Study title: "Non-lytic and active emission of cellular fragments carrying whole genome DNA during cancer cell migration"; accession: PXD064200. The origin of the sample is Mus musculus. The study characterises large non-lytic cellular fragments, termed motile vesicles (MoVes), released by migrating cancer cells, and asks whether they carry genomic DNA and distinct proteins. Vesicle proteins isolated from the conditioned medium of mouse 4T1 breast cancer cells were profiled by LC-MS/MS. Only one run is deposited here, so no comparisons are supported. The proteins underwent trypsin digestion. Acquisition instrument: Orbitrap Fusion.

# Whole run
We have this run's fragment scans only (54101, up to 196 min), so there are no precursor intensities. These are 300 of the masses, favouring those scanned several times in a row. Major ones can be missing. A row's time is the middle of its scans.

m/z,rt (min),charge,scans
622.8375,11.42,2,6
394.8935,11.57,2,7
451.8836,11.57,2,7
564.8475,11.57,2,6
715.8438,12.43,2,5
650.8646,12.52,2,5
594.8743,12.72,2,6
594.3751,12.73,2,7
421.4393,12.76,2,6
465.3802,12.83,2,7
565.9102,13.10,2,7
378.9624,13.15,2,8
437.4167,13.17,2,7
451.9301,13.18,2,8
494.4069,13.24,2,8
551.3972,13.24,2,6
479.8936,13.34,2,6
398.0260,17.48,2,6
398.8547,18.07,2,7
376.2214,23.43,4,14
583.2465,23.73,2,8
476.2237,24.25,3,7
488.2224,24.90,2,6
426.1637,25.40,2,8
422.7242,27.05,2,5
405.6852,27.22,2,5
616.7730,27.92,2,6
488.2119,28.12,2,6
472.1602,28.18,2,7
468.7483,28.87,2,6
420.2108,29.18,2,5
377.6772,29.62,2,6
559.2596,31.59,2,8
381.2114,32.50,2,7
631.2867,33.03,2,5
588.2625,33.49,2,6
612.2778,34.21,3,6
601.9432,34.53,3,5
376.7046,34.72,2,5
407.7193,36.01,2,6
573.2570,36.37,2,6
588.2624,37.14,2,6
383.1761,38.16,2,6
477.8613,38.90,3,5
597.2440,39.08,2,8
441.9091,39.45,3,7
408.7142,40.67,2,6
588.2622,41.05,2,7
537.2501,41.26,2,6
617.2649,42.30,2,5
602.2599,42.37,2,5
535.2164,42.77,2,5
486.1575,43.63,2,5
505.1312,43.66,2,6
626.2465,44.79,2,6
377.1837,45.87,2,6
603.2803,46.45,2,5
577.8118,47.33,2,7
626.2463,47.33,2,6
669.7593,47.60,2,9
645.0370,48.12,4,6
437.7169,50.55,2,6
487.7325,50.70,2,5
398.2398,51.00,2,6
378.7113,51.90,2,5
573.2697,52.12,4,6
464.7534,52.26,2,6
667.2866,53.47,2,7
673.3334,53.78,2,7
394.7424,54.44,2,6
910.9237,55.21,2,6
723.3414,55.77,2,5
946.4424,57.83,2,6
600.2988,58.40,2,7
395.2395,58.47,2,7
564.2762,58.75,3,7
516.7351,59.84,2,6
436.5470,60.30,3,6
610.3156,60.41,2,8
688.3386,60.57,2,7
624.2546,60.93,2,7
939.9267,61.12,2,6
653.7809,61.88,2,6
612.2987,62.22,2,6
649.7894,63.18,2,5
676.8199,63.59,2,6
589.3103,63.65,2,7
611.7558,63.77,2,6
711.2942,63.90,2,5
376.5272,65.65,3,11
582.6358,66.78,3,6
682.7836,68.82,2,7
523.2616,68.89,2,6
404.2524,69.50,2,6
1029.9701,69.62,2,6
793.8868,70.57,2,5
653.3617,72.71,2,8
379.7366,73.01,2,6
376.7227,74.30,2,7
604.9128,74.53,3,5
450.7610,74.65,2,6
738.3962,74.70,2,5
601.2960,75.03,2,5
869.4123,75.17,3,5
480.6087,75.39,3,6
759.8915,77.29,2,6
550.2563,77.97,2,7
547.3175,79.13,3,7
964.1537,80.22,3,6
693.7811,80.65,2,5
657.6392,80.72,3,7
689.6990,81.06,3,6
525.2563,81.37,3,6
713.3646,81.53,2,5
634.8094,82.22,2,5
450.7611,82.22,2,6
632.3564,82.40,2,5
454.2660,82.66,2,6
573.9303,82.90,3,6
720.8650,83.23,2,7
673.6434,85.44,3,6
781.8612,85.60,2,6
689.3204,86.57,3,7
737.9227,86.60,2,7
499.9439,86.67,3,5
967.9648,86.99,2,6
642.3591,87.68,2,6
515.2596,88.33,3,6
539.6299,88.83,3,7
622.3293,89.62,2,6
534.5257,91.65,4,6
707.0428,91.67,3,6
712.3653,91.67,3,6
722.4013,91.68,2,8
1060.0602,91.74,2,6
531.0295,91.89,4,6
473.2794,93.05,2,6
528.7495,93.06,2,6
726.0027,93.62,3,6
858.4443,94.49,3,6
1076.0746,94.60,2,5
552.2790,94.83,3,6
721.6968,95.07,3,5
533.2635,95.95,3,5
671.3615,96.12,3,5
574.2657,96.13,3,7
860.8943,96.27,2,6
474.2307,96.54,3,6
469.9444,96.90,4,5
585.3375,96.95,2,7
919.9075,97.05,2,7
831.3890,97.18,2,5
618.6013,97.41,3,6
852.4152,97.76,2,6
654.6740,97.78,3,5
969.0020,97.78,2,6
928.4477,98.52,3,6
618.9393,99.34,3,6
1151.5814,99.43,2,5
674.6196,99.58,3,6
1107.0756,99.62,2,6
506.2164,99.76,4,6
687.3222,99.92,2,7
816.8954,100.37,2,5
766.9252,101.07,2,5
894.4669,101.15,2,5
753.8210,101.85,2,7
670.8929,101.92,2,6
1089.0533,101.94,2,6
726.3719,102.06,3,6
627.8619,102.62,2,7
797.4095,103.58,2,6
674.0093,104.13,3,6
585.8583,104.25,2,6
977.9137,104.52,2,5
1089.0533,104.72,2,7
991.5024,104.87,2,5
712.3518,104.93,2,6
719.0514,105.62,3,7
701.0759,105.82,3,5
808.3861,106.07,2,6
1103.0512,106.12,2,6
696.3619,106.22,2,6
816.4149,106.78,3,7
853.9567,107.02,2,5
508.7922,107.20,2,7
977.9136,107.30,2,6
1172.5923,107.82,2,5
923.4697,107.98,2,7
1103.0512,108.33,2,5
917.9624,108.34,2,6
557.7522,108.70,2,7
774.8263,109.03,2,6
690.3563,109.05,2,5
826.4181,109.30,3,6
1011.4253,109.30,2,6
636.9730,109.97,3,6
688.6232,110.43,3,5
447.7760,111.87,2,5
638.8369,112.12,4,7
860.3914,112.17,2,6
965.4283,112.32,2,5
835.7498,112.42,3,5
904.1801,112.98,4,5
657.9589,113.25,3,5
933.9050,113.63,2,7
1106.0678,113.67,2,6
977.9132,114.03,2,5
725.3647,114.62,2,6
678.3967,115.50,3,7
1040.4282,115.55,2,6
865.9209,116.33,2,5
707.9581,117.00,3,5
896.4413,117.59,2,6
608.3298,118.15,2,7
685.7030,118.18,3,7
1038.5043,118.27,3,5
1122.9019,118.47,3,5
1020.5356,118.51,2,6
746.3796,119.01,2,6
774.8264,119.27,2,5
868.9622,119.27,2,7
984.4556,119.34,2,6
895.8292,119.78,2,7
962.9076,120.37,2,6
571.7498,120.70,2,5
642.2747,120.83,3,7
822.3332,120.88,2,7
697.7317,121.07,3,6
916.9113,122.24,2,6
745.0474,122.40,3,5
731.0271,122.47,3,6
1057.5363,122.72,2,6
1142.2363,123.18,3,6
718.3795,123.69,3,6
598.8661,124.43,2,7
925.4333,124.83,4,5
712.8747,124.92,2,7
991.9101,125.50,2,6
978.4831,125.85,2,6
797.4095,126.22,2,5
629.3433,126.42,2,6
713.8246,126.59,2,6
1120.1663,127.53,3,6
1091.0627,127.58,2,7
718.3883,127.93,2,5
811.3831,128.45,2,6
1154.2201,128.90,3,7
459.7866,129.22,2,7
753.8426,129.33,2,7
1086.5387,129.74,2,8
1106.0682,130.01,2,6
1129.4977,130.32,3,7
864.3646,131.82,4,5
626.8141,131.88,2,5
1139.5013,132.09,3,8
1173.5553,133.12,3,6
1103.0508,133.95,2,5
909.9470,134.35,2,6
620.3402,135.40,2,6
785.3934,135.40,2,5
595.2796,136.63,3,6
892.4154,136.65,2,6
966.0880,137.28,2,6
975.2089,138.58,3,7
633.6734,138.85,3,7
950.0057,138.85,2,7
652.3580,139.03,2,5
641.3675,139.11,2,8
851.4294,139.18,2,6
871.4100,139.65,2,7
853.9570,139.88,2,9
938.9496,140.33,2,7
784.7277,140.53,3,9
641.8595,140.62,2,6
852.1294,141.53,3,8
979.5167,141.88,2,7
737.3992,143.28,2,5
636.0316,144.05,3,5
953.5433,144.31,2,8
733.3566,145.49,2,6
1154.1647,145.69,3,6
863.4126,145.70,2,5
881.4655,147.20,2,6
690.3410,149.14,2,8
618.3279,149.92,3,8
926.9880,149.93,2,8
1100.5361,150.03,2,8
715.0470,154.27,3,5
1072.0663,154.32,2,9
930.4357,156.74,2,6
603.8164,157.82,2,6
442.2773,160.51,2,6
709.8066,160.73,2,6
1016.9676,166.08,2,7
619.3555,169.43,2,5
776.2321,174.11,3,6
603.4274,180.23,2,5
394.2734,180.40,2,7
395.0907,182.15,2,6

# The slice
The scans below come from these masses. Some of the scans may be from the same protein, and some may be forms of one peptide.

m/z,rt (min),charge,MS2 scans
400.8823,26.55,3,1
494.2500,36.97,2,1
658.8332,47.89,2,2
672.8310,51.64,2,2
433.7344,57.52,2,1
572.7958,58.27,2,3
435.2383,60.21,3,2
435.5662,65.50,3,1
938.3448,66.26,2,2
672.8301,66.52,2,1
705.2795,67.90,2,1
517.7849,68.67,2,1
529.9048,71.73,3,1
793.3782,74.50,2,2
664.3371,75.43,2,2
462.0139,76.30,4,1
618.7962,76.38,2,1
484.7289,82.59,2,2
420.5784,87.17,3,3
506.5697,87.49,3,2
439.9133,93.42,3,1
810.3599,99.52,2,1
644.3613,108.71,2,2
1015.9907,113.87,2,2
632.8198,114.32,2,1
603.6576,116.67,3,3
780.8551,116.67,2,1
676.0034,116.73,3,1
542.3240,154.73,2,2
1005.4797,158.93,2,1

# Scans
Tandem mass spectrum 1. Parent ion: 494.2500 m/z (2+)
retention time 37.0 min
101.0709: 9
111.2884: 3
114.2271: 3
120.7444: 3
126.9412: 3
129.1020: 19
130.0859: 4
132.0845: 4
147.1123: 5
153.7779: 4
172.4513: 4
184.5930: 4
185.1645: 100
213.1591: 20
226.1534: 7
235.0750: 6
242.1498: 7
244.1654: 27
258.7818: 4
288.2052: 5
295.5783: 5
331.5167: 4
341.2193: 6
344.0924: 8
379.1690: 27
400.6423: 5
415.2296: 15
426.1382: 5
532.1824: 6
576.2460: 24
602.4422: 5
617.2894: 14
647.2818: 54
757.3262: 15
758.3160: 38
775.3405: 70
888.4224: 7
Likeliest peptide: VIQAC[+58.0055]GNPK
Chance of being right: 99%
Source protein: Glypican-1 (Gpc1, Q9QZF2)
Ion assignments: 185.1645 is a2, 775.3405 is y7, 647.2818 is y6, 758.3160 is y7-NH3, 244.1654 is y2, 576.2460 is y5, 213.1591 is b2, 129.1020 is y1-H2O, 415.2296 is y4, 101.0709 is Q immonium, 888.4224 is y8, 242.1498 is int IQ, 226.1534 is y2-H2O, 341.2193 is b3, 147.1123 is y1, 130.0859 is y1-NH3

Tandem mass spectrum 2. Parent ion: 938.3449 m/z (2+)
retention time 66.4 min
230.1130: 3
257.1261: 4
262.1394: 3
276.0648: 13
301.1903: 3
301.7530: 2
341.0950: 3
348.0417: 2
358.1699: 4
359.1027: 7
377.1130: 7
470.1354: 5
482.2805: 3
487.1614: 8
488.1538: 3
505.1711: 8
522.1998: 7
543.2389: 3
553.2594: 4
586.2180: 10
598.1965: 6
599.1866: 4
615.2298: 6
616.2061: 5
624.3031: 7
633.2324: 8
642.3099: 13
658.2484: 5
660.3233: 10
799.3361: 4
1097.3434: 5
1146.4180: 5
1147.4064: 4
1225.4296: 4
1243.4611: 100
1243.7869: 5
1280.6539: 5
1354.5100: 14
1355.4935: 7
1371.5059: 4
Likeliest peptide: C[+58.0055]NTQQPGC[+58.0055]ENVC[+58.0055]YDK
Chance of being right: 99%
Source protein: Gap junction alpha-1 protein (Gja1, P23242)
Ion assignments: 1243.4611 is y10, 276.0648 is b2, 586.2180 is y4, 633.2324 is b5, 487.1614 is b4-H2O, 505.1711 is b4, 359.1027 is b3-H2O, 377.1130 is b3, 1146.4180 is y9, 658.2484 is int PGC[+58.0055]ENV, 616.2061 is b5-NH3, 358.1699 is int TQQ, 799.3361 is y6, 257.1261 is int QQ, 262.1394 is y2, 230.1130 is int TQ

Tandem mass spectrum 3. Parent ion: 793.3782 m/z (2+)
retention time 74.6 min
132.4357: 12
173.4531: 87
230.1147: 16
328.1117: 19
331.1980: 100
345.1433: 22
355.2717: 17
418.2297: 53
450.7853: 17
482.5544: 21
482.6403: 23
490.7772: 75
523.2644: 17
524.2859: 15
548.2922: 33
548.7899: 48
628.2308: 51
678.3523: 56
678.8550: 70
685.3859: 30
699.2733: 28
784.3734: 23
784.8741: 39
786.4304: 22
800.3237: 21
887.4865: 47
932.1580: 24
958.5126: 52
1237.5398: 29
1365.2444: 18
Likeliest peptide: [+27.9949]-SDPYHATTGPLSPSK
Chance of being right: 75%
Close rivals: S[+27.9949]DPYHATTGPLSPSK, probability 15%
The doubt is over which residue is modified.
Source protein: Gap junction alpha-1 protein (Gja1, P23242)
Ion assignments, assuming the first: 331.1980 is y3, 678.8550 is y13²⁺ isotope, 678.3523 is y13²⁺, 418.2297 is y4, 958.5126 is y10, 628.2308 is b5, 887.4865 is y9, 784.8741 is parent-NH3²⁺, 548.2922 is y11²⁺, 685.3859 is y7, 1237.5398 is b12-H2O, 699.2733 is b6, 784.3734 is parent-H2O²⁺, 786.4304 is y8, 800.3237 is b7, 328.1117 is b3

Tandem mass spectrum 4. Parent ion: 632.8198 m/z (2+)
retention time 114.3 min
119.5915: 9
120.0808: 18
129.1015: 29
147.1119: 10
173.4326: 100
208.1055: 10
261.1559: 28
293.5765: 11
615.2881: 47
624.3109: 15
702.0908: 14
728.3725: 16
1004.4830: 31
Likeliest peptide: [+27.9949]-RAPFDLFENK
Chance of being right: 30%
Source protein: Heat shock protein HSP 90-beta (Hsp90ab1, P11499), if the peptide is right
Ion assignments: 615.2881 is b5, 1004.4830 is b8, 129.1015 is y1-H2O, 261.1559 is y2, 120.0808 is F immonium, 728.3725 is b6, 624.3109 is parent-NH3²⁺, 147.1119 is y1

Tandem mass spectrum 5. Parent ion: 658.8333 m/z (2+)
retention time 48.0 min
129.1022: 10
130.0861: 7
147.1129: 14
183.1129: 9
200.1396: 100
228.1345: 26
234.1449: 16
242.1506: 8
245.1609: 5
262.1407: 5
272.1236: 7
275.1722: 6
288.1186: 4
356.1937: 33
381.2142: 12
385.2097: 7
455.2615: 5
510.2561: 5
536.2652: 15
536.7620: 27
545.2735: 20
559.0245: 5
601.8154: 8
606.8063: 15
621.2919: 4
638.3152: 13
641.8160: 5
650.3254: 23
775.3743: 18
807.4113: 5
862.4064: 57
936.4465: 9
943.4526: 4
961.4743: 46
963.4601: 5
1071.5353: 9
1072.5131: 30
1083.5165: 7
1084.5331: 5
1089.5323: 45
Likeliest peptide: NIQVSHQEFSK
Chance of being right: 99%
Source protein: Programmed cell death 6-interacting protein (Pdcd6ip, Q9WU78)
Ion assignments: 200.1396 is a2, 862.4064 is y7, 961.4743 is y8, 1089.5323 is y9, 356.1937 is b3, 1072.5131 is y9-NH3, 536.7620 is y9-NH3²⁺, 228.1345 is b2, 650.3254 is parent-NH3²⁺, 545.2735 is y9²⁺, 775.3743 is y6, 234.1449 is y2, 536.2652 is y9-H2O²⁺, 147.1129 is y1, 638.3152 is y5, 381.2142 is y3, 129.1022 is y1-H2O, 936.4465 is b8, 601.8154 is y10²⁺, 242.1506 is int IQ, 1083.5165 is b9, 130.0861 is y1-NH3, 807.4113 is b7, 510.2561 is y4, 455.2615 is b4, 621.2919 is y5-NH3

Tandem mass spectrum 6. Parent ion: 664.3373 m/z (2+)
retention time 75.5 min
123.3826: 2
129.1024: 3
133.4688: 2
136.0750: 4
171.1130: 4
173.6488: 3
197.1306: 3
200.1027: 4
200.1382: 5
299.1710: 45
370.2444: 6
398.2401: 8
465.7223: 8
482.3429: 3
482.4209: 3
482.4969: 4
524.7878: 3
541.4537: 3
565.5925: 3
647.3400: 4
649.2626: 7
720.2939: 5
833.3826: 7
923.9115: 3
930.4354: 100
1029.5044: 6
Likeliest peptide: VAQVPLAPEC[+58.0055]SR
Chance of being right: 99%
Source protein: Glypican-1 (Gpc1, Q9QZF2)
Ion assignments: 930.4354 is y8, 299.1710 is b3, 398.2401 is b4, 465.7223 is y8²⁺, 833.3826 is y7, 649.2626 is y5, 1029.5044 is y9, 370.2444 is a4, 720.2939 is y6, 171.1130 is b2, 200.1027 is int AQ, 197.1306 is int VP

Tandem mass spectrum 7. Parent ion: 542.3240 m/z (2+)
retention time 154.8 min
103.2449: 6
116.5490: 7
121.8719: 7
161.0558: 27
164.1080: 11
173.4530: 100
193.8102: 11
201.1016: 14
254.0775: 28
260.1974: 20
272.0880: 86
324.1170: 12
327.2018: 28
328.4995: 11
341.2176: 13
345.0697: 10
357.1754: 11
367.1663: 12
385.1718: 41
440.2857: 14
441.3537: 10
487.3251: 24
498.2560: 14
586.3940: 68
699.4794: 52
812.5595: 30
Likeliest peptide: [+27.9949]-DQLIVNLLK
Chance of being right: 85%
Source protein: L-lactate dehydrogenase A chain (Ldha, P06151)
Ion assignments: 272.0880 is b2, 586.3940 is y5, 699.4794 is y6, 385.1718 is b3, 812.5595 is y7, 327.2018 is int IVN, 254.0775 is b2-H2O, 487.3251 is y4, 260.1974 is y2, 498.2560 is b4, 440.2857 is int LIVN, 341.2176 is int NLL, 357.1754 is a3

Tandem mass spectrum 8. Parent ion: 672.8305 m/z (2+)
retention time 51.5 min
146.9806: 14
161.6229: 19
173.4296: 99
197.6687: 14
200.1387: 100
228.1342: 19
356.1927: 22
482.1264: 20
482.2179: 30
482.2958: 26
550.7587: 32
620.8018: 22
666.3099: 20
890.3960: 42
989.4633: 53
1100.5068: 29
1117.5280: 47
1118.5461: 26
Likeliest peptide: NIQVSHQEFS[+27.9949]K
Chance of being right: 35%
Source protein: Programmed cell death 6-interacting protein (Pdcd6ip, Q9WU78), if the peptide is right
Ion assignments: 200.1387 is a2, 989.4633 is y8, 1117.5280 is y9, 890.3960 is y7, 550.7587 is y9-NH3²⁺, 1100.5068 is y9-NH3, 356.1927 is b3, 666.3099 is y5, 228.1342 is b2

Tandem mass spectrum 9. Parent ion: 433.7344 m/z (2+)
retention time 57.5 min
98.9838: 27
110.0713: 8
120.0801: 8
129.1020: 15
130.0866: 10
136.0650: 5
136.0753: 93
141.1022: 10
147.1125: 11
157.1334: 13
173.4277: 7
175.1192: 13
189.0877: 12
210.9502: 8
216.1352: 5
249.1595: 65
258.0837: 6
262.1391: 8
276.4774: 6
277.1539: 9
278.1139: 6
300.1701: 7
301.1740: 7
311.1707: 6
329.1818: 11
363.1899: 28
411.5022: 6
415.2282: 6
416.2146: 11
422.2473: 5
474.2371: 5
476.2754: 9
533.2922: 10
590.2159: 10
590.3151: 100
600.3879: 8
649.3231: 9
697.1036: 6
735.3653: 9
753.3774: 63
Likeliest peptide: IYGGLTS[+27.9949]K
Chance of being right: 80%
Close rivals: IYGGLT[+27.9949]SK, probability 5%
The doubt is over which residue is modified.
Source protein: Programmed cell death 6-interacting protein (Pdcd6ip, Q9WU78)
Ion assignments, assuming the first: 590.3151 is y6, 136.0753 is Y immonium, 249.1595 is a2, 753.3774 is y7, 363.1899 is y3, 129.1020 is y1-H2O, 147.1125 is y1, 329.1818 is int GGLT, 533.2922 is y5, 130.0866 is y1-NH3, 476.2754 is y4, 277.1539 is b2, 735.3653 is y7-H2O, 262.1391 is y2, 278.1139 is int YGG

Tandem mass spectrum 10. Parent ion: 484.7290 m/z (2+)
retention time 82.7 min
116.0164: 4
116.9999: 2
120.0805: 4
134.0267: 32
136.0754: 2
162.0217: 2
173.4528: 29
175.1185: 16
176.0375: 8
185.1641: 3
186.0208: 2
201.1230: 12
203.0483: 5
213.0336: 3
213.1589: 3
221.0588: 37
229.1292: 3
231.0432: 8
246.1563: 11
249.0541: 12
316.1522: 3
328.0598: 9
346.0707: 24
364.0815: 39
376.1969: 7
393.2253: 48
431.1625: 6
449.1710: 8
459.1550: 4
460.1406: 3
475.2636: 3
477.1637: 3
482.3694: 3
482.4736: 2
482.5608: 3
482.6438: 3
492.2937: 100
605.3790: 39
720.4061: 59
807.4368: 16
Likeliest peptide: C[+58.0055]SDIVFAR
Chance of being right: 99%
Source protein: Programmed cell death 6-interacting protein (Pdcd6ip, Q9WU78)
Ion assignments: 492.2937 is y4, 720.4061 is y6, 393.2253 is y3, 605.3790 is y5, 364.0815 is b3, 221.0588 is a2, 134.0267 is a1, 346.0707 is b3-H2O, 807.4368 is y7, 175.1185 is y1, 249.0541 is b2, 246.1563 is y2, 231.0432 is b2-H2O, 449.1710 is a4, 376.1969 is y3-NH3, 459.1550 is b4-H2O, 120.0805 is F immonium, 229.1292 is y2-NH3, 477.1637 is b4, 475.2636 is y4-NH3, 213.1589 is int IV, 185.1641 is int IV-CO, 316.1522 is int SDI

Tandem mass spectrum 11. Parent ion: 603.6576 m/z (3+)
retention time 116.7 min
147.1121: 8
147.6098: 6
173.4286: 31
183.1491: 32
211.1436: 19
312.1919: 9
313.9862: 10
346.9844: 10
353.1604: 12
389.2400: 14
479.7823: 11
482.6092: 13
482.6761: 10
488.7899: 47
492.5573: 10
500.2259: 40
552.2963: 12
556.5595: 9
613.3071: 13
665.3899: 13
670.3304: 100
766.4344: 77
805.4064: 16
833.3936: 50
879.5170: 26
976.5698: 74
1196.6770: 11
Likeliest peptide: HSQFIGYPITLYLEK
Chance of being right: 99%
Source protein: Heat shock protein HSP 90-beta (Hsp90ab1, P11499)
Ion assignments: 670.3304 is b6, 766.4344 is y6, 976.5698 is y8, 833.3936 is b7, 488.7899 is y8²⁺, 500.2259 is b4, 183.1491 is int PI-CO, 879.5170 is y7, 211.1436 is int PI, 389.2400 is y3, 613.3071 is b5, 665.3899 is y5, 353.1604 is b3, 552.2963 is y4, 479.7823 is y8-H2O²⁺, 312.1919 is int PIT, 147.1121 is y1

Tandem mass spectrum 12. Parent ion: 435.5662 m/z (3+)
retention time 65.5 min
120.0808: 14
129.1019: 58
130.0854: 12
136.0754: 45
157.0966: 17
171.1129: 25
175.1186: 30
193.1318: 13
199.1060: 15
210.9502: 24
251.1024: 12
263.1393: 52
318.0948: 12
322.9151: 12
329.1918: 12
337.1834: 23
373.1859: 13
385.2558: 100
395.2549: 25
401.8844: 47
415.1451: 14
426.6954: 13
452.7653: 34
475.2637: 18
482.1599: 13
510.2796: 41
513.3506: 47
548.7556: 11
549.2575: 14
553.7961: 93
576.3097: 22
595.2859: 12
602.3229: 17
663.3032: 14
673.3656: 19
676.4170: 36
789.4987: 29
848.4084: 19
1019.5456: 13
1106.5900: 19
Likeliest peptide: TPSN[+0.9840]DLYKPLR
Chance of being right: 99%
Source protein: Programmed cell death 6-interacting protein (Pdcd6ip, Q9WU78)
Ion assignments: 385.2558 is y3, 553.7961 is y9²⁺, 513.3506 is y4, 401.8844 is y10³⁺, 136.0754 is Y immonium, 510.2796 is y8²⁺, 676.4170 is y5, 452.7653 is y7²⁺, 175.1186 is y1, 789.4987 is y6, 395.2549 is y6²⁺, 171.1129 is a2, 1106.5900 is y9, 602.3229 is y10²⁺, 199.1060 is b2, 415.1451 is int PSN[+0.9840]D, 193.1318 is y3²⁺, 1019.5456 is y8, 318.0948 is int SN[+0.9840]D

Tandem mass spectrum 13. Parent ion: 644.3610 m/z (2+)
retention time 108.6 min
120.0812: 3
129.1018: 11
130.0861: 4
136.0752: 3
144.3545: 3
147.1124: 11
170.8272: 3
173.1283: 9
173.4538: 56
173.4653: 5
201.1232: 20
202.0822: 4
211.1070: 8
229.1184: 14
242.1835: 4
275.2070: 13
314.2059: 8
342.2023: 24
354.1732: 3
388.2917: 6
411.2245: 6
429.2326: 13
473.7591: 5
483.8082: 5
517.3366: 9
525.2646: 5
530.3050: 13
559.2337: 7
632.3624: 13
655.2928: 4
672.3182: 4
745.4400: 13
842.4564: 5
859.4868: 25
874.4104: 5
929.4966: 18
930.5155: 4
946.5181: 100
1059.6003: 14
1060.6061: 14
Likeliest peptide: [+27.9949]-SLLSNLDEIKK
Chance of being right: 75%
Close rivals: S[+27.9949]LLSNLDEIKK, probability 10%
The doubt is over which residue is modified.
Source protein: Programmed cell death 6-interacting protein (Pdcd6ip, Q9WU78)
Ion assignments, assuming the first: 946.5181 is y8, 859.4868 is y7, 342.2023 is b3, 201.1232 is a2, 929.4966 is y8-NH3, 229.1184 is b2, 1060.6061 is y9 isotope, 1059.6003 is y9, 530.3050 is y9²⁺, 745.4400 is y6, 632.3624 is y5, 275.2070 is y2, 429.2326 is b4, 129.1018 is y1-H2O, 147.1124 is y1, 517.3366 is y4, 314.2059 is a3, 211.1070 is b2-H2O, 388.2917 is y3, 411.2245 is b4-H2O, 525.2646 is b5-H2O, 842.4564 is y7-NH3, 473.7591 is y8²⁺, 130.0861 is y1-NH3, 202.0822 is int SN, 242.1835 is int IK

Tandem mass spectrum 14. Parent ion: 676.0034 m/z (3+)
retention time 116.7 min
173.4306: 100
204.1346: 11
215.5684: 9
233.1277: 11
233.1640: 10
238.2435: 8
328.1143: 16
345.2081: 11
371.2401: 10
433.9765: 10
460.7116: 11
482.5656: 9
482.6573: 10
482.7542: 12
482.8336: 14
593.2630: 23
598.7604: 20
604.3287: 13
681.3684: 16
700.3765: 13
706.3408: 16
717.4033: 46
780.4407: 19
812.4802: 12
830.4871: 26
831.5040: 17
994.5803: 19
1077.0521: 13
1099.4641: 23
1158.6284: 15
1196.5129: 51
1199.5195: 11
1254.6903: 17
Likeliest peptide: QLHPQLLPDDYLDC[+58.0055]LGK
Chance of being right: 90%
Source protein: Glypican-1 (Gpc1, Q9QZF2)
Ion assignments: 1196.5129 is y10, 717.4033 is b6, 830.4871 is b7, 1099.4641 is y9, 593.2630 is y5, 598.7604 is y10²⁺, 706.3408 is y6, 328.1143 is int PDD, 604.3287 is b5, 700.3765 is b6-NH3, 812.4802 is b7-H2O, 204.1346 is y2
Probable co-eluting peptide: PPYTIVYFPVR/2 at m/z 676.37, with 371.2401 is y3, 681.3684 is y5, 780.4407 is y6, 1254.6903 is y10

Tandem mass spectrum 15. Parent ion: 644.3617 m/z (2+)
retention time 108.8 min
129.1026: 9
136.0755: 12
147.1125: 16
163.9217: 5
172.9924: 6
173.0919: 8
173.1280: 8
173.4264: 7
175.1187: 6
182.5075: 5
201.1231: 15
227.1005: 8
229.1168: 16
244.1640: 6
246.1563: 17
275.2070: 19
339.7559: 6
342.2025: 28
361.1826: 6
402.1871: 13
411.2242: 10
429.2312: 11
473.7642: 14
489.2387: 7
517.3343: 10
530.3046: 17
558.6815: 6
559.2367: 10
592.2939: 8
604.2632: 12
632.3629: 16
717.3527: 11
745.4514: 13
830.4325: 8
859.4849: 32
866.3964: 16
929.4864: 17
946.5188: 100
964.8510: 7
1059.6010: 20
Likeliest peptide: [+27.9949]-SLLSNLDEIKK
Chance of being right: 65%
Close rivals: S[+27.9949]LLSNLDEIKK, probability 25%
The doubt is over which residue is modified.
Source protein: Programmed cell death 6-interacting protein (Pdcd6ip, Q9WU78)
Ion assignments, assuming the first: 946.5188 is y8, 859.4849 is y7, 342.2025 is b3, 1059.6010 is y9, 275.2070 is y2, 929.4864 is y8-NH3, 530.3046 is y9²⁺, 632.3629 is y5, 147.1125 is y1, 229.1168 is b2, 201.1231 is a2, 473.7642 is y8²⁺, 745.4514 is y6, 429.2312 is b4, 411.2242 is b4-H2O, 517.3343 is y4, 129.1026 is y1-H2O

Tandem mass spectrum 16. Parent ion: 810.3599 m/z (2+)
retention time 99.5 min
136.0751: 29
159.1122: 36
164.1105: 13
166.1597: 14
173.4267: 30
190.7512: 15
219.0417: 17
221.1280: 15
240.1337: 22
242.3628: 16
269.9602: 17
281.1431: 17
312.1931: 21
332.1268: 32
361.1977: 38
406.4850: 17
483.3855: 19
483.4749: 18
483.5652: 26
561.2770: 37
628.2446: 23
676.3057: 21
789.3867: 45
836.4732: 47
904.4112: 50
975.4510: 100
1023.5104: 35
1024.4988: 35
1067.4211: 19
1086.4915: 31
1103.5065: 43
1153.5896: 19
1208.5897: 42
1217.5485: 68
Likeliest peptide: GC[+58.0055]LANQADLDAEWR
Chance of being right: 99%
Source protein: Glypican-1 (Gpc1, Q9QZF2)
Ion assignments: 975.4510 is y8, 1217.5485 is y10, 904.4112 is y7, 789.3867 is y6, 1103.5065 is y9, 361.1977 is y2, 561.2770 is y4, 332.1268 is b3, 1086.4915 is y9-NH3, 628.2446 is b6-NH3, 676.3057 is y5, 219.0417 is b2

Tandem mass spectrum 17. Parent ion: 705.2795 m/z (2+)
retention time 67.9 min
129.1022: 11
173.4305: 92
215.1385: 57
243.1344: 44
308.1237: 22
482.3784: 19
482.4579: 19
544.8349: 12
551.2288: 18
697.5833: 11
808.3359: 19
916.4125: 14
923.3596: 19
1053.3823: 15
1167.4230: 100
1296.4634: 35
Likeliest peptide: IEDEDEQGWC[+58.0055]K
Chance of being right: 99%
Source protein: Protein kinase C and casein kinase substrate in neurons protein 2 (Pacsin2, Q9WVE8)
Ion assignments: 1167.4230 is y9, 215.1385 is a2, 243.1344 is b2, 1296.4634 is y10, 308.1237 is y2, 808.3359 is y6, 923.3596 is y7, 551.2288 is y4, 129.1022 is y1-H2O

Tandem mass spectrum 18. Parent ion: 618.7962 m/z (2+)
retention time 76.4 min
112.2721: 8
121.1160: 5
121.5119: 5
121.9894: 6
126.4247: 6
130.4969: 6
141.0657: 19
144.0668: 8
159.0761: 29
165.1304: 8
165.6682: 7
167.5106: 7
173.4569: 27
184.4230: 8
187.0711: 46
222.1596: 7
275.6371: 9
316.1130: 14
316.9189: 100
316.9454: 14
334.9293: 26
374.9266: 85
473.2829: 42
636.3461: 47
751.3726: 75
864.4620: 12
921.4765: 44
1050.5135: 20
Likeliest peptide: GEEGLDYGGIAR
Chance of being right: 50%
Close rivals: GEEGLDYGGLAR, probability 50%
The I/L forms fit the peaks equally well.
Source protein: NEDD4-like E3 ubiquitin-protein ligase WWP2 (Wwp2, Q9DBH0) (or a close relative)
Ion assignments, assuming the first: 751.3726 is y7, 636.3461 is y6, 187.0711 is b2, 921.4765 is y9, 473.2829 is y5, 159.0761 is a2, 1050.5135 is y10, 316.1130 is b3, 864.4620 is y8

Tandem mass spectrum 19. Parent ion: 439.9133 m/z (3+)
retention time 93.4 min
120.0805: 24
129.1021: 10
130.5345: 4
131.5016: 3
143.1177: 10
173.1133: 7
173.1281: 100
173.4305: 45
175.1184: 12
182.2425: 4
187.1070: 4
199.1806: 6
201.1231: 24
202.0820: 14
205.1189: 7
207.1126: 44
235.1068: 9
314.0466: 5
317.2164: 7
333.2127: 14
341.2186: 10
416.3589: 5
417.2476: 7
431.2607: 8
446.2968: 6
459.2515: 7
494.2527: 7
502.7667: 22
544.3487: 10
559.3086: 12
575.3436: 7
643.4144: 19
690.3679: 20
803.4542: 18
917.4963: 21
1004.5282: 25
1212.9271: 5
Likeliest peptide: SLLSNLDEIK[+58.0055]K
Chance of being right: 45%
Close rivals: SLLSNLDEIKK[+58.0055], probability 30%
The doubt is over which residue is modified.
Source protein: Programmed cell death 6-interacting protein (Pdcd6ip, Q9WU78), if the peptide is right
Ion assignments, assuming the first: 173.1281 is a2, 1004.5282 is y8, 201.1231 is b2, 502.7667 is y8²⁺, 917.4963 is y7, 690.3679 is y5, 803.4542 is y6, 333.2127 is y2, 202.0820 is int SN, 559.3086 is y9²⁺, 129.1021 is y1-H2O, 459.2515 is y7²⁺, 494.2527 is y8-NH3²⁺, 575.3436 is y4, 446.2968 is y3

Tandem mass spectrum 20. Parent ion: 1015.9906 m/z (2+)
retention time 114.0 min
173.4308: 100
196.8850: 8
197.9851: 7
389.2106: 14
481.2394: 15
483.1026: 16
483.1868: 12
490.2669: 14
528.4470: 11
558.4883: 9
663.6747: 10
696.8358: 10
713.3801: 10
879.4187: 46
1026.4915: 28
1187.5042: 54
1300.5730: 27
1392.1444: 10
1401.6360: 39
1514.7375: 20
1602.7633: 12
Likeliest peptide: ITQSSLTIC[+58.0055]FPEYTGANK
Chance of being right: 90%
Source protein: Guanine nucleotide-binding protein G(i) subunit alpha-2 (Gnai2, P08752)
Ion assignments: 1187.5042 is y10, 879.4187 is y8, 1401.6360 is y12, 1026.4915 is y9, 1300.5730 is y11, 1514.7375 is y13, 389.2106 is y4, 490.2669 is y5, 713.3801 is b7-H2O

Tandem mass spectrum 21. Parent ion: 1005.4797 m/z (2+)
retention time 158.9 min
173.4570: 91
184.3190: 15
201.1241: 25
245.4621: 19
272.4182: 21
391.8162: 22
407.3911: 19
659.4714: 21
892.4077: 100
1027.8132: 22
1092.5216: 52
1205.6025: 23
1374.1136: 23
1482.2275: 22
Likeliest peptide: DIQDFWISLPGTLC[+58.0055]SEK
Chance of being right: 60%
Source protein: Glypican-1 (Gpc1, Q9QZF2), if the peptide is right
Ion assignments: 892.4077 is y8, 1092.5216 is y10, 201.1241 is a2, 1205.6025 is y11

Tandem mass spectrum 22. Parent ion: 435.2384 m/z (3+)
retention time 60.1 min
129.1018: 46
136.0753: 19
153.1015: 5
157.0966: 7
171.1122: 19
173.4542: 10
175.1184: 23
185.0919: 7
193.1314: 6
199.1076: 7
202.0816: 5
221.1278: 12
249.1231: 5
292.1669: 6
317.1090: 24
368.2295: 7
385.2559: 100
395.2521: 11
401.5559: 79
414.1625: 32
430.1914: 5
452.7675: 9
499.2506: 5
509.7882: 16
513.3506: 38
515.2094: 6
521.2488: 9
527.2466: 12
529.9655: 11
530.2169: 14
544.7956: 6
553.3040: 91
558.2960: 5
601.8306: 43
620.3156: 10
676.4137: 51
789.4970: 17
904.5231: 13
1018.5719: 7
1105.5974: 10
Relative to scan 12, this peptide measures about 0.98 Da lighter. The peaks in common include scan 12's y1, y3, y3²⁺, y4, y5, y6, y6²⁺ and y7²⁺. Shifted by that mass, divided by the ion's charge: scan 12's y8 to 1018.5719, y8²⁺ to 509.7882, y9 to 1105.5974, y9²⁺ to 553.3040, y10²⁺ to 601.8306.
Likeliest peptide: TPSNDLYKPLR
Chance of being right: 99%
Source protein: Programmed cell death 6-interacting protein (Pdcd6ip, Q9WU78)
Ion assignments: 385.2559 is y3, 553.3040 is y9²⁺, 401.5559 is y10³⁺, 676.4137 is y5, 601.8306 is y10²⁺, 513.3506 is y4, 414.1625 is int PSND, 317.1090 is int SND, 175.1184 is y1, 171.1122 is a2, 136.0753 is Y immonium, 789.4970 is y6, 509.7882 is y8²⁺, 904.5231 is y7, 527.2466 is int PSNDL, 395.2521 is y6²⁺, 1105.5974 is y9, 452.7675 is y7²⁺, 368.2295 is y3-NH3, 185.0919 is int PS, 1018.5719 is y8, 157.0966 is int PS-CO, 199.1076 is b2, 515.2094 is b5, 544.7956 is y9-NH3²⁺, 193.1314 is y3²⁺, 292.1669 is int YK, 430.1914 is int SNDL, 202.0816 is int SN

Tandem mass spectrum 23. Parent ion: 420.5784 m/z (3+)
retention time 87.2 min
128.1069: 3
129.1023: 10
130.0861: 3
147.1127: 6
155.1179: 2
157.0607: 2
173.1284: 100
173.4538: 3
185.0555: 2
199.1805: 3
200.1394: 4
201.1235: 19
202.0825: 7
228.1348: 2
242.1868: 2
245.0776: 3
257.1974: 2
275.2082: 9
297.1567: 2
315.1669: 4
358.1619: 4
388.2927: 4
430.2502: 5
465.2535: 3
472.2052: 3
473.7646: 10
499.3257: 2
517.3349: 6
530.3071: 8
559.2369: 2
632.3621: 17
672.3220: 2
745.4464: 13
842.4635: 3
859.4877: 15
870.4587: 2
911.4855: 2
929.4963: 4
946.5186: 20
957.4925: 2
Likeliest peptide: SLLSNLDEIKK
Chance of being right: 99%
Source protein: Programmed cell death 6-interacting protein (Pdcd6ip, Q9WU78)
Ion assignments: 173.1284 is a2, 946.5186 is y8, 201.1235 is b2, 632.3621 is y5, 859.4877 is y7, 745.4464 is y6, 129.1023 is y1-H2O, 473.7646 is y8²⁺, 275.2082 is y2, 530.3071 is y9²⁺, 202.0825 is int SN, 517.3349 is y4, 147.1127 is y1, 430.2502 is y7²⁺, 388.2927 is y3, 315.1669 is int LSN, 358.1619 is int LDE, 929.4963 is y8-NH3, 200.1394 is int NL-CO, 842.4635 is y7-NH3, 130.0861 is y1-NH3, 472.2052 is int NLDE, 245.0776 is int DE, 465.2535 is y8-NH3²⁺, 242.1868 is int IK, 499.3257 is y4-H2O, 297.1567 is int LSN-H2O, 257.1974 is y2-H2O, 228.1348 is int NL

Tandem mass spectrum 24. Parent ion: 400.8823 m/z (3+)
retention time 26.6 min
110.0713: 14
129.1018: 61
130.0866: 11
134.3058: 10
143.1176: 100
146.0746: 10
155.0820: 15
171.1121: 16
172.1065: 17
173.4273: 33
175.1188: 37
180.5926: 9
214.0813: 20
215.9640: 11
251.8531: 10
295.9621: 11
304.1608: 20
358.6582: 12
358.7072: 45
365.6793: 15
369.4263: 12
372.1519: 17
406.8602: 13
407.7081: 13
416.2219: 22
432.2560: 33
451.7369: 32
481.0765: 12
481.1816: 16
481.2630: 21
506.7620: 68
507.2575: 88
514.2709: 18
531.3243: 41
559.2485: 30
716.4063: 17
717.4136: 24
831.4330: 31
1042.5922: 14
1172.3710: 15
Likeliest peptide: AVQADGQVKER
Chance of being right: 99%
Source protein: Programmed cell death 6-interacting protein (Pdcd6ip, Q9WU78)
Ion assignments: 143.1176 is a2, 507.2575 is y9-NH3²⁺, 506.7620 is y9-H2O²⁺, 358.7072 is y6²⁺, 531.3243 is y4, 175.1188 is y1, 432.2560 is y3, 451.7369 is y8²⁺, 831.4330 is y7, 416.2219 is y7²⁺, 304.1608 is y2, 716.4063 is y6, 372.1519 is int QADG, 171.1121 is b2, 407.7081 is y7-NH3²⁺

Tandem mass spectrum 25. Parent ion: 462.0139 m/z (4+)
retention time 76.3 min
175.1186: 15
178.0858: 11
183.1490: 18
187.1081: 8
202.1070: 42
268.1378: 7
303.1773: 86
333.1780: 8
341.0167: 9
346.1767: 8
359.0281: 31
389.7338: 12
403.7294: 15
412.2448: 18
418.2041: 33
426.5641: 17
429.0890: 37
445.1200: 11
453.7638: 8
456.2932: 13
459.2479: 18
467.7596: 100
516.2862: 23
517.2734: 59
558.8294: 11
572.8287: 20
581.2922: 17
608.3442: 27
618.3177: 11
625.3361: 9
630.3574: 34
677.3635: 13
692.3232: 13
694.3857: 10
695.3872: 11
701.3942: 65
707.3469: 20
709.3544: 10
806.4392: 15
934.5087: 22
Likeliest peptide: KVAAGHELQPLAIVDQR
Chance of being right: 99%
Source protein: Gap junction alpha-1 protein (Gja1, P23242)
Ion assignments: 467.7596 is b9²⁺, 303.1773 is y2, 701.3942 is y6, 517.2734 is y4, 630.3574 is y5, 418.2041 is y3, 608.3442 is b12²⁺, 516.2862 is b10²⁺, 934.5087 is b9, 572.8287 is b11²⁺, 459.2479 is b9-NH3²⁺, 403.7294 is b8²⁺, 175.1186 is y1

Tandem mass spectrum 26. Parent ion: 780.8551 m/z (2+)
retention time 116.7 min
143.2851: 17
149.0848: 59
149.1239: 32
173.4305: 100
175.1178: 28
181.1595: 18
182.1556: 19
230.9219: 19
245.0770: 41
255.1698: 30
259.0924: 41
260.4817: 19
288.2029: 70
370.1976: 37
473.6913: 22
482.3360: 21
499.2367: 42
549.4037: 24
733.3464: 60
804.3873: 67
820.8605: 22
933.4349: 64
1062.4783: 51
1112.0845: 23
Likeliest peptide: [+27.9949]-LLDEEEATDNDLR
Chance of being right: 90%
Source protein: Programmed cell death 6-interacting protein (Pdcd6ip, Q9WU78)
Ion assignments: 288.2029 is y2, 804.3873 is y7, 933.4349 is y8, 733.3464 is y6, 1062.4783 is y9, 499.2367 is b4, 245.0770 is int DE, 259.0924 is int EE, 370.1976 is b3, 255.1698 is b2, 175.1178 is y1

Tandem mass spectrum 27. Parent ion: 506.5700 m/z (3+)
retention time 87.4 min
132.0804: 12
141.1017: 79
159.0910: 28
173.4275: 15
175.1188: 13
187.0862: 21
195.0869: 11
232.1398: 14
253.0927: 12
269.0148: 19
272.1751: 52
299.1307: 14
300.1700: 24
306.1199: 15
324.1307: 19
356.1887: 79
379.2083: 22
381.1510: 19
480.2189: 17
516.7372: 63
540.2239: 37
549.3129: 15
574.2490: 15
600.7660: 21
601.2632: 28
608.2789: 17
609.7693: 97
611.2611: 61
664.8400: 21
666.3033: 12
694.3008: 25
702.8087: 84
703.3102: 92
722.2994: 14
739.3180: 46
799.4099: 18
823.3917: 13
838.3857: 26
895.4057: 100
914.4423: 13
Likeliest peptide: LWADHGVQAC[+58.0055]FGR
Chance of being right: 99%
Source protein: Guanine nucleotide-binding protein G(i) subunit alpha-2 (Gnai2, P08752)
Ion assignments: 895.4057 is y8, 609.7693 is y11²⁺, 703.3102 is y12²⁺ isotope, 702.8087 is y12²⁺, 516.7372 is y9²⁺, 611.2611 is y5, 272.1751 is a2, 739.3180 is y6, 540.2239 is y4, 159.0910 is W immonium, 601.2632 is y11-H2O²⁺ isotope, 838.3857 is y7, 694.3008 is y12-NH3²⁺, 300.1700 is b2, 379.2083 is y3, 600.7660 is y11-H2O²⁺, 381.1510 is int ADHG, 324.1307 is int ADH, 574.2490 is y10²⁺, 232.1398 is y2, 175.1188 is y1, 253.0927 is int DH, 195.0869 is int HG

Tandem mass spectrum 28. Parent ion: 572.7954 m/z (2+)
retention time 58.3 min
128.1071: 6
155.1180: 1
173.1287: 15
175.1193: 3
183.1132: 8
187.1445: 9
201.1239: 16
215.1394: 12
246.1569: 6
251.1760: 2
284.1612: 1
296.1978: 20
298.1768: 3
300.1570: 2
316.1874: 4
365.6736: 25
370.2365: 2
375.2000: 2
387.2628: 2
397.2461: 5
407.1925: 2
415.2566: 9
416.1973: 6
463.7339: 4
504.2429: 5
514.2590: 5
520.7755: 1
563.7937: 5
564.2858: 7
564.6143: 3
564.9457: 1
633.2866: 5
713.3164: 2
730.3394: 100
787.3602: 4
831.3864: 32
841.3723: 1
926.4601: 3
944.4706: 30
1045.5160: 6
Likeliest peptide: VTLTPEEEAR
Chance of being right: 99%
Source protein: L-lactate dehydrogenase A chain (Ldha, P06151)
Ion assignments: 730.3394 is y6, 831.3864 is y7, 944.4706 is y8, 365.6736 is y6²⁺, 296.1978 is b3-H2O, 201.1239 is b2, 173.1287 is a2, 215.1394 is int TL, 415.2566 is b4, 187.1445 is int TL-CO, 183.1132 is b2-H2O, 564.2858 is parent-NH3²⁺, 416.1973 is y7²⁺, 246.1569 is y2, 1045.5160 is y9, 504.2429 is y4, 563.7937 is parent-H2O²⁺, 397.2461 is b4-H2O, 514.2590 is y9-H2O²⁺, 633.2866 is y5, 316.1874 is int TLT, 463.7339 is y8-H2O²⁺, 298.1768 is int TLT-H2O, 926.4601 is y8-H2O, 175.1193 is y1, 375.2000 is y3, 407.1925 is y7-H2O²⁺, 387.2628 is a4, 713.3164 is y6-NH3

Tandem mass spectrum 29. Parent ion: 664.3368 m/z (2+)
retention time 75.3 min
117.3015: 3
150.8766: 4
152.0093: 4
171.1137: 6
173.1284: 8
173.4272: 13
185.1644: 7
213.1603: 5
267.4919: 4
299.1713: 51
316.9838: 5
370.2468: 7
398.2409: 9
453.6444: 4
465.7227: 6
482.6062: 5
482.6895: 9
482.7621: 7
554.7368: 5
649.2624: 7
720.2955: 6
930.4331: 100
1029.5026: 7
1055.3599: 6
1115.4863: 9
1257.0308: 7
The same precursor as scan 6 and at about the same time. The peaks in common include that scan's b2, b3, b4, y5, y6, y8, y8²⁺ and y9.
Likeliest peptide: VAQVPLAPEC[+58.0055]SR
Chance of being right: 90%
Source protein: Glypican-1 (Gpc1, Q9QZF2)
Ion assignments: 930.4331 is y8, 299.1713 is b3, 398.2409 is b4, 649.2624 is y5, 370.2468 is a4, 1029.5026 is y9, 171.1137 is b2, 720.2955 is y6, 465.7227 is y8²⁺

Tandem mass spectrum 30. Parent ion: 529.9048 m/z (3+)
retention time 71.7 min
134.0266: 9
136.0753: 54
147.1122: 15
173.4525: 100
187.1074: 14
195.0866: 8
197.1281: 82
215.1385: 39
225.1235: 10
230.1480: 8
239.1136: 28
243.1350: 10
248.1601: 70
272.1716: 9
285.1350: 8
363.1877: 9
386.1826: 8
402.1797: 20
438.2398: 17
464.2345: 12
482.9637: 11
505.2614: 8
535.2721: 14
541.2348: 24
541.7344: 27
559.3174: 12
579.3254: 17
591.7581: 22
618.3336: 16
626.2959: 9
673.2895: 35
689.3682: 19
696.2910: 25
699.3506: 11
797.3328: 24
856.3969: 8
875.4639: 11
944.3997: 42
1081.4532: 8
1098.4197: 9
Likeliest peptide: EIYTHFTC[+58.0055]ATDTK
Chance of being right: 99%
Source protein: Guanine nucleotide-binding protein G(i) subunit alpha-2 (Gnai2, P08752) (or a close relative)
Ion assignments: 248.1601 is y2, 136.0753 is Y immonium, 944.3997 is y8, 215.1385 is a2, 673.2895 is y11²⁺, 239.1136 is int TH, 541.7344 is y9²⁺ isotope, 696.2910 is y6, 541.2348 is y9²⁺, 797.3328 is y7, 591.7581 is y10²⁺, 402.1797 is int YTH, 147.1122 is y1, 535.2721 is y5, 464.2345 is y4, 243.1350 is b2, 225.1235 is b2-H2O, 363.1877 is y3, 626.2959 is b5-H2O, 1081.4532 is y9, 230.1480 is y2-H2O, 386.1826 is int THF, 285.1350 is int HF

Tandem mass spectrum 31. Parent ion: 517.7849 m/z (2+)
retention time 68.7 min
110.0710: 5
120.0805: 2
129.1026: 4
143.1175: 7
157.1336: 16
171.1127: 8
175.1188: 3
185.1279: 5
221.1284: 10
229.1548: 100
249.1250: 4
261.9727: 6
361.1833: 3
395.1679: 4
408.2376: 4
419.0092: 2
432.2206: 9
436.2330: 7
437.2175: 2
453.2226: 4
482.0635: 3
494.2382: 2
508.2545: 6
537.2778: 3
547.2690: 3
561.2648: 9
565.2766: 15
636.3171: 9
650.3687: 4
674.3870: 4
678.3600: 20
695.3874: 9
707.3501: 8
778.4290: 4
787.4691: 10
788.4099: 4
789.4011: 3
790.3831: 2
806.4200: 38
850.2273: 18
Likeliest peptide: VAAGHELQPL
Chance of being right: 99%
Source protein: Gap junction alpha-1 protein (Gja1, P23242)
Ion assignments: 229.1548 is y2, 806.4200 is b8, 678.3600 is b7, 565.2766 is b6, 171.1127 is b2, 143.1175 is a2, 436.2330 is b5, 508.2545 is int HELQ, 110.0710 is H immonium, 778.4290 is a8, 408.2376 is a5, 650.3687 is a7, 788.4099 is b8-H2O, 395.1679 is int AGHE, 547.2690 is b6-H2O, 537.2778 is a6, 437.2175 is int GHEL

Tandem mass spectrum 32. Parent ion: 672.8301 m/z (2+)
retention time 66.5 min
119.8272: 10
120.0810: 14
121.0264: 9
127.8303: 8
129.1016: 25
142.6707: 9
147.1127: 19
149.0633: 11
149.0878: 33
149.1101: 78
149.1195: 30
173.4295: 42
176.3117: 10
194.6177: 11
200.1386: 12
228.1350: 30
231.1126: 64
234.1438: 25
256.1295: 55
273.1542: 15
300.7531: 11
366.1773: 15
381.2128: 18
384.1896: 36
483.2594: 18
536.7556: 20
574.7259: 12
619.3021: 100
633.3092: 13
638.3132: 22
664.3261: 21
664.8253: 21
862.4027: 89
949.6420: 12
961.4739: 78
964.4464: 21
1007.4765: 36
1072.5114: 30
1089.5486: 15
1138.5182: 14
Against scan 5, the neutral mass is about 27.99 Da heavier. Shared peaks include scan 5's y1, y2, y3, y5, y7 and y8. Moved by the same mass: scan 5's b2 to 256.1295, b3 to 384.1896, b4 to 483.2594, b8 to 964.4464.
Likeliest peptide: [+27.9949]-NIQVSHQEFSK
Chance of being right: 85%
Source protein: Programmed cell death 6-interacting protein (Pdcd6ip, Q9WU78)
Ion assignments: 862.4027 is y7, 961.4739 is y8, 256.1295 is b2, 384.1896 is b3, 228.1350 is a2, 1072.5114 is y9-NH3, 129.1016 is y1-H2O, 234.1438 is y2, 638.3132 is y5, 964.4464 is b8, 536.7556 is y9-NH3²⁺, 147.1127 is y1, 483.2594 is b4, 381.2128 is y3, 366.1773 is b3-H2O, 120.0810 is F immonium

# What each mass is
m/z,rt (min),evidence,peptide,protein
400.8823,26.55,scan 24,AVQADGQVKER,Pdcd6ip
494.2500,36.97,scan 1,VIQAC[+58.0055]GNPK,Gpc1
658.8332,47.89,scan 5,NIQVSHQEFSK,Pdcd6ip
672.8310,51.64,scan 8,NIQVSHQEFS[+27.9949]K (only a guess),"Pdcd6ip, if the peptide is right"
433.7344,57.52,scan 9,IYGGLTS[+27.9949]K (site uncertain),Pdcd6ip
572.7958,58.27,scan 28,VTLTPEEEAR,Ldha
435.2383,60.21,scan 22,TPSNDLYKPLR,Pdcd6ip
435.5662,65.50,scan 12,TPSN[+0.9840]DLYKPLR,Pdcd6ip
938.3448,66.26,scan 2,C[+58.0055]NTQQPGC[+58.0055]ENVC[+58.0055]YDK,Gja1
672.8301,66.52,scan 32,[+27.9949]-NIQVSHQEFSK,Pdcd6ip
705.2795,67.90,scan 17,IEDEDEQGWC[+58.0055]K,Pacsin2
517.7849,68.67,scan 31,VAAGHELQPL,Gja1
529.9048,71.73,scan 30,EIYTHFTC[+58.0055]ATDTK,Gnai2 (or a close relative)
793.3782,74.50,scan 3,[+27.9949]-SDPYHATTGPLSPSK (site uncertain),Gja1
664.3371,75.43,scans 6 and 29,VAQVPLAPEC[+58.0055]SR,Gpc1
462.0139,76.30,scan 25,KVAAGHELQPLAIVDQR,Gja1
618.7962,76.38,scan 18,GEEGLDYGGIAR (I or L uncertain),Wwp2 (or a close relative)
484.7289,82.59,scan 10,C[+58.0055]SDIVFAR,Pdcd6ip
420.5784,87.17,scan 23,SLLSNLDEIKK,Pdcd6ip
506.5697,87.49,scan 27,LWADHGVQAC[+58.0055]FGR,Gnai2
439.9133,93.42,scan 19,SLLSNLDEIK[+58.0055]K (only a guess),"Pdcd6ip, if the peptide is right"
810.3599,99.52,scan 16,GC[+58.0055]LANQADLDAEWR,Gpc1
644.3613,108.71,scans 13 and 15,[+27.9949]-SLLSNLDEIKK (site uncertain),Pdcd6ip
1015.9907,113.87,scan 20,ITQSSLTIC[+58.0055]FPEYTGANK,Gnai2
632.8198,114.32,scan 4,[+27.9949]-RAPFDLFENK (only a guess),"Hsp90ab1, if the peptide is right"
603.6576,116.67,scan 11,HSQFIGYPITLYLEK,Hsp90ab1
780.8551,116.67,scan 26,[+27.9949]-LLDEEEATDNDLR,Pdcd6ip
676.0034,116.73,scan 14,QLHPQLLPDDYLDC[+58.0055]LGK,Gpc1
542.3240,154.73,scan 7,[+27.9949]-DQLIVNLLK,Ldha
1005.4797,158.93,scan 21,DIQDFWISLPGTLC[+58.0055]SEK (uncertain),"Gpc1, if the peptide is right"

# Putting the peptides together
- Scans 1, 6, 14, 16 and 29: 4 peptides of Glypican-1 (Gpc1, Q9QZF2). These scans cover residues 177-193, 236-247, 277-290 and 338-346 of its 557 residues. Scan 21 may belong here too.
- Scans 2, 3, 25 and 31: 4 peptides of Gap junction alpha-1 protein (Gja1, P23242). These scans cover residues 54-68, 244-258 and 346-362 of its 382 residues.
- Scans 5, 9, 10, 12, 13, 15, 22, 23, 24, 26 and 32: 7 peptides of Programmed cell death 6-interacting protein (Pdcd6ip, Q9WU78). These scans cover residues 457-469, 479-489, 502-512, 554-564, 607-614, 628-638 and 691-698 of its 869 residues. Scans 8 and 19 may belong here too.
- Scans 7 and 28: 2 peptides of L-lactate dehydrogenase A chain (Ldha, P06151). These scans cover residues 6-14 and 306-315 of its 332 residues.
- Scans 20, 27 and 30: 3 peptides of Guanine nucleotide-binding protein G(i) subunit alpha-2 (Gnai2, P08752). These scans cover residues 131-143, 279-296 and 319-331 of its 355 residues. 1 of the peptides could also come from a close relative.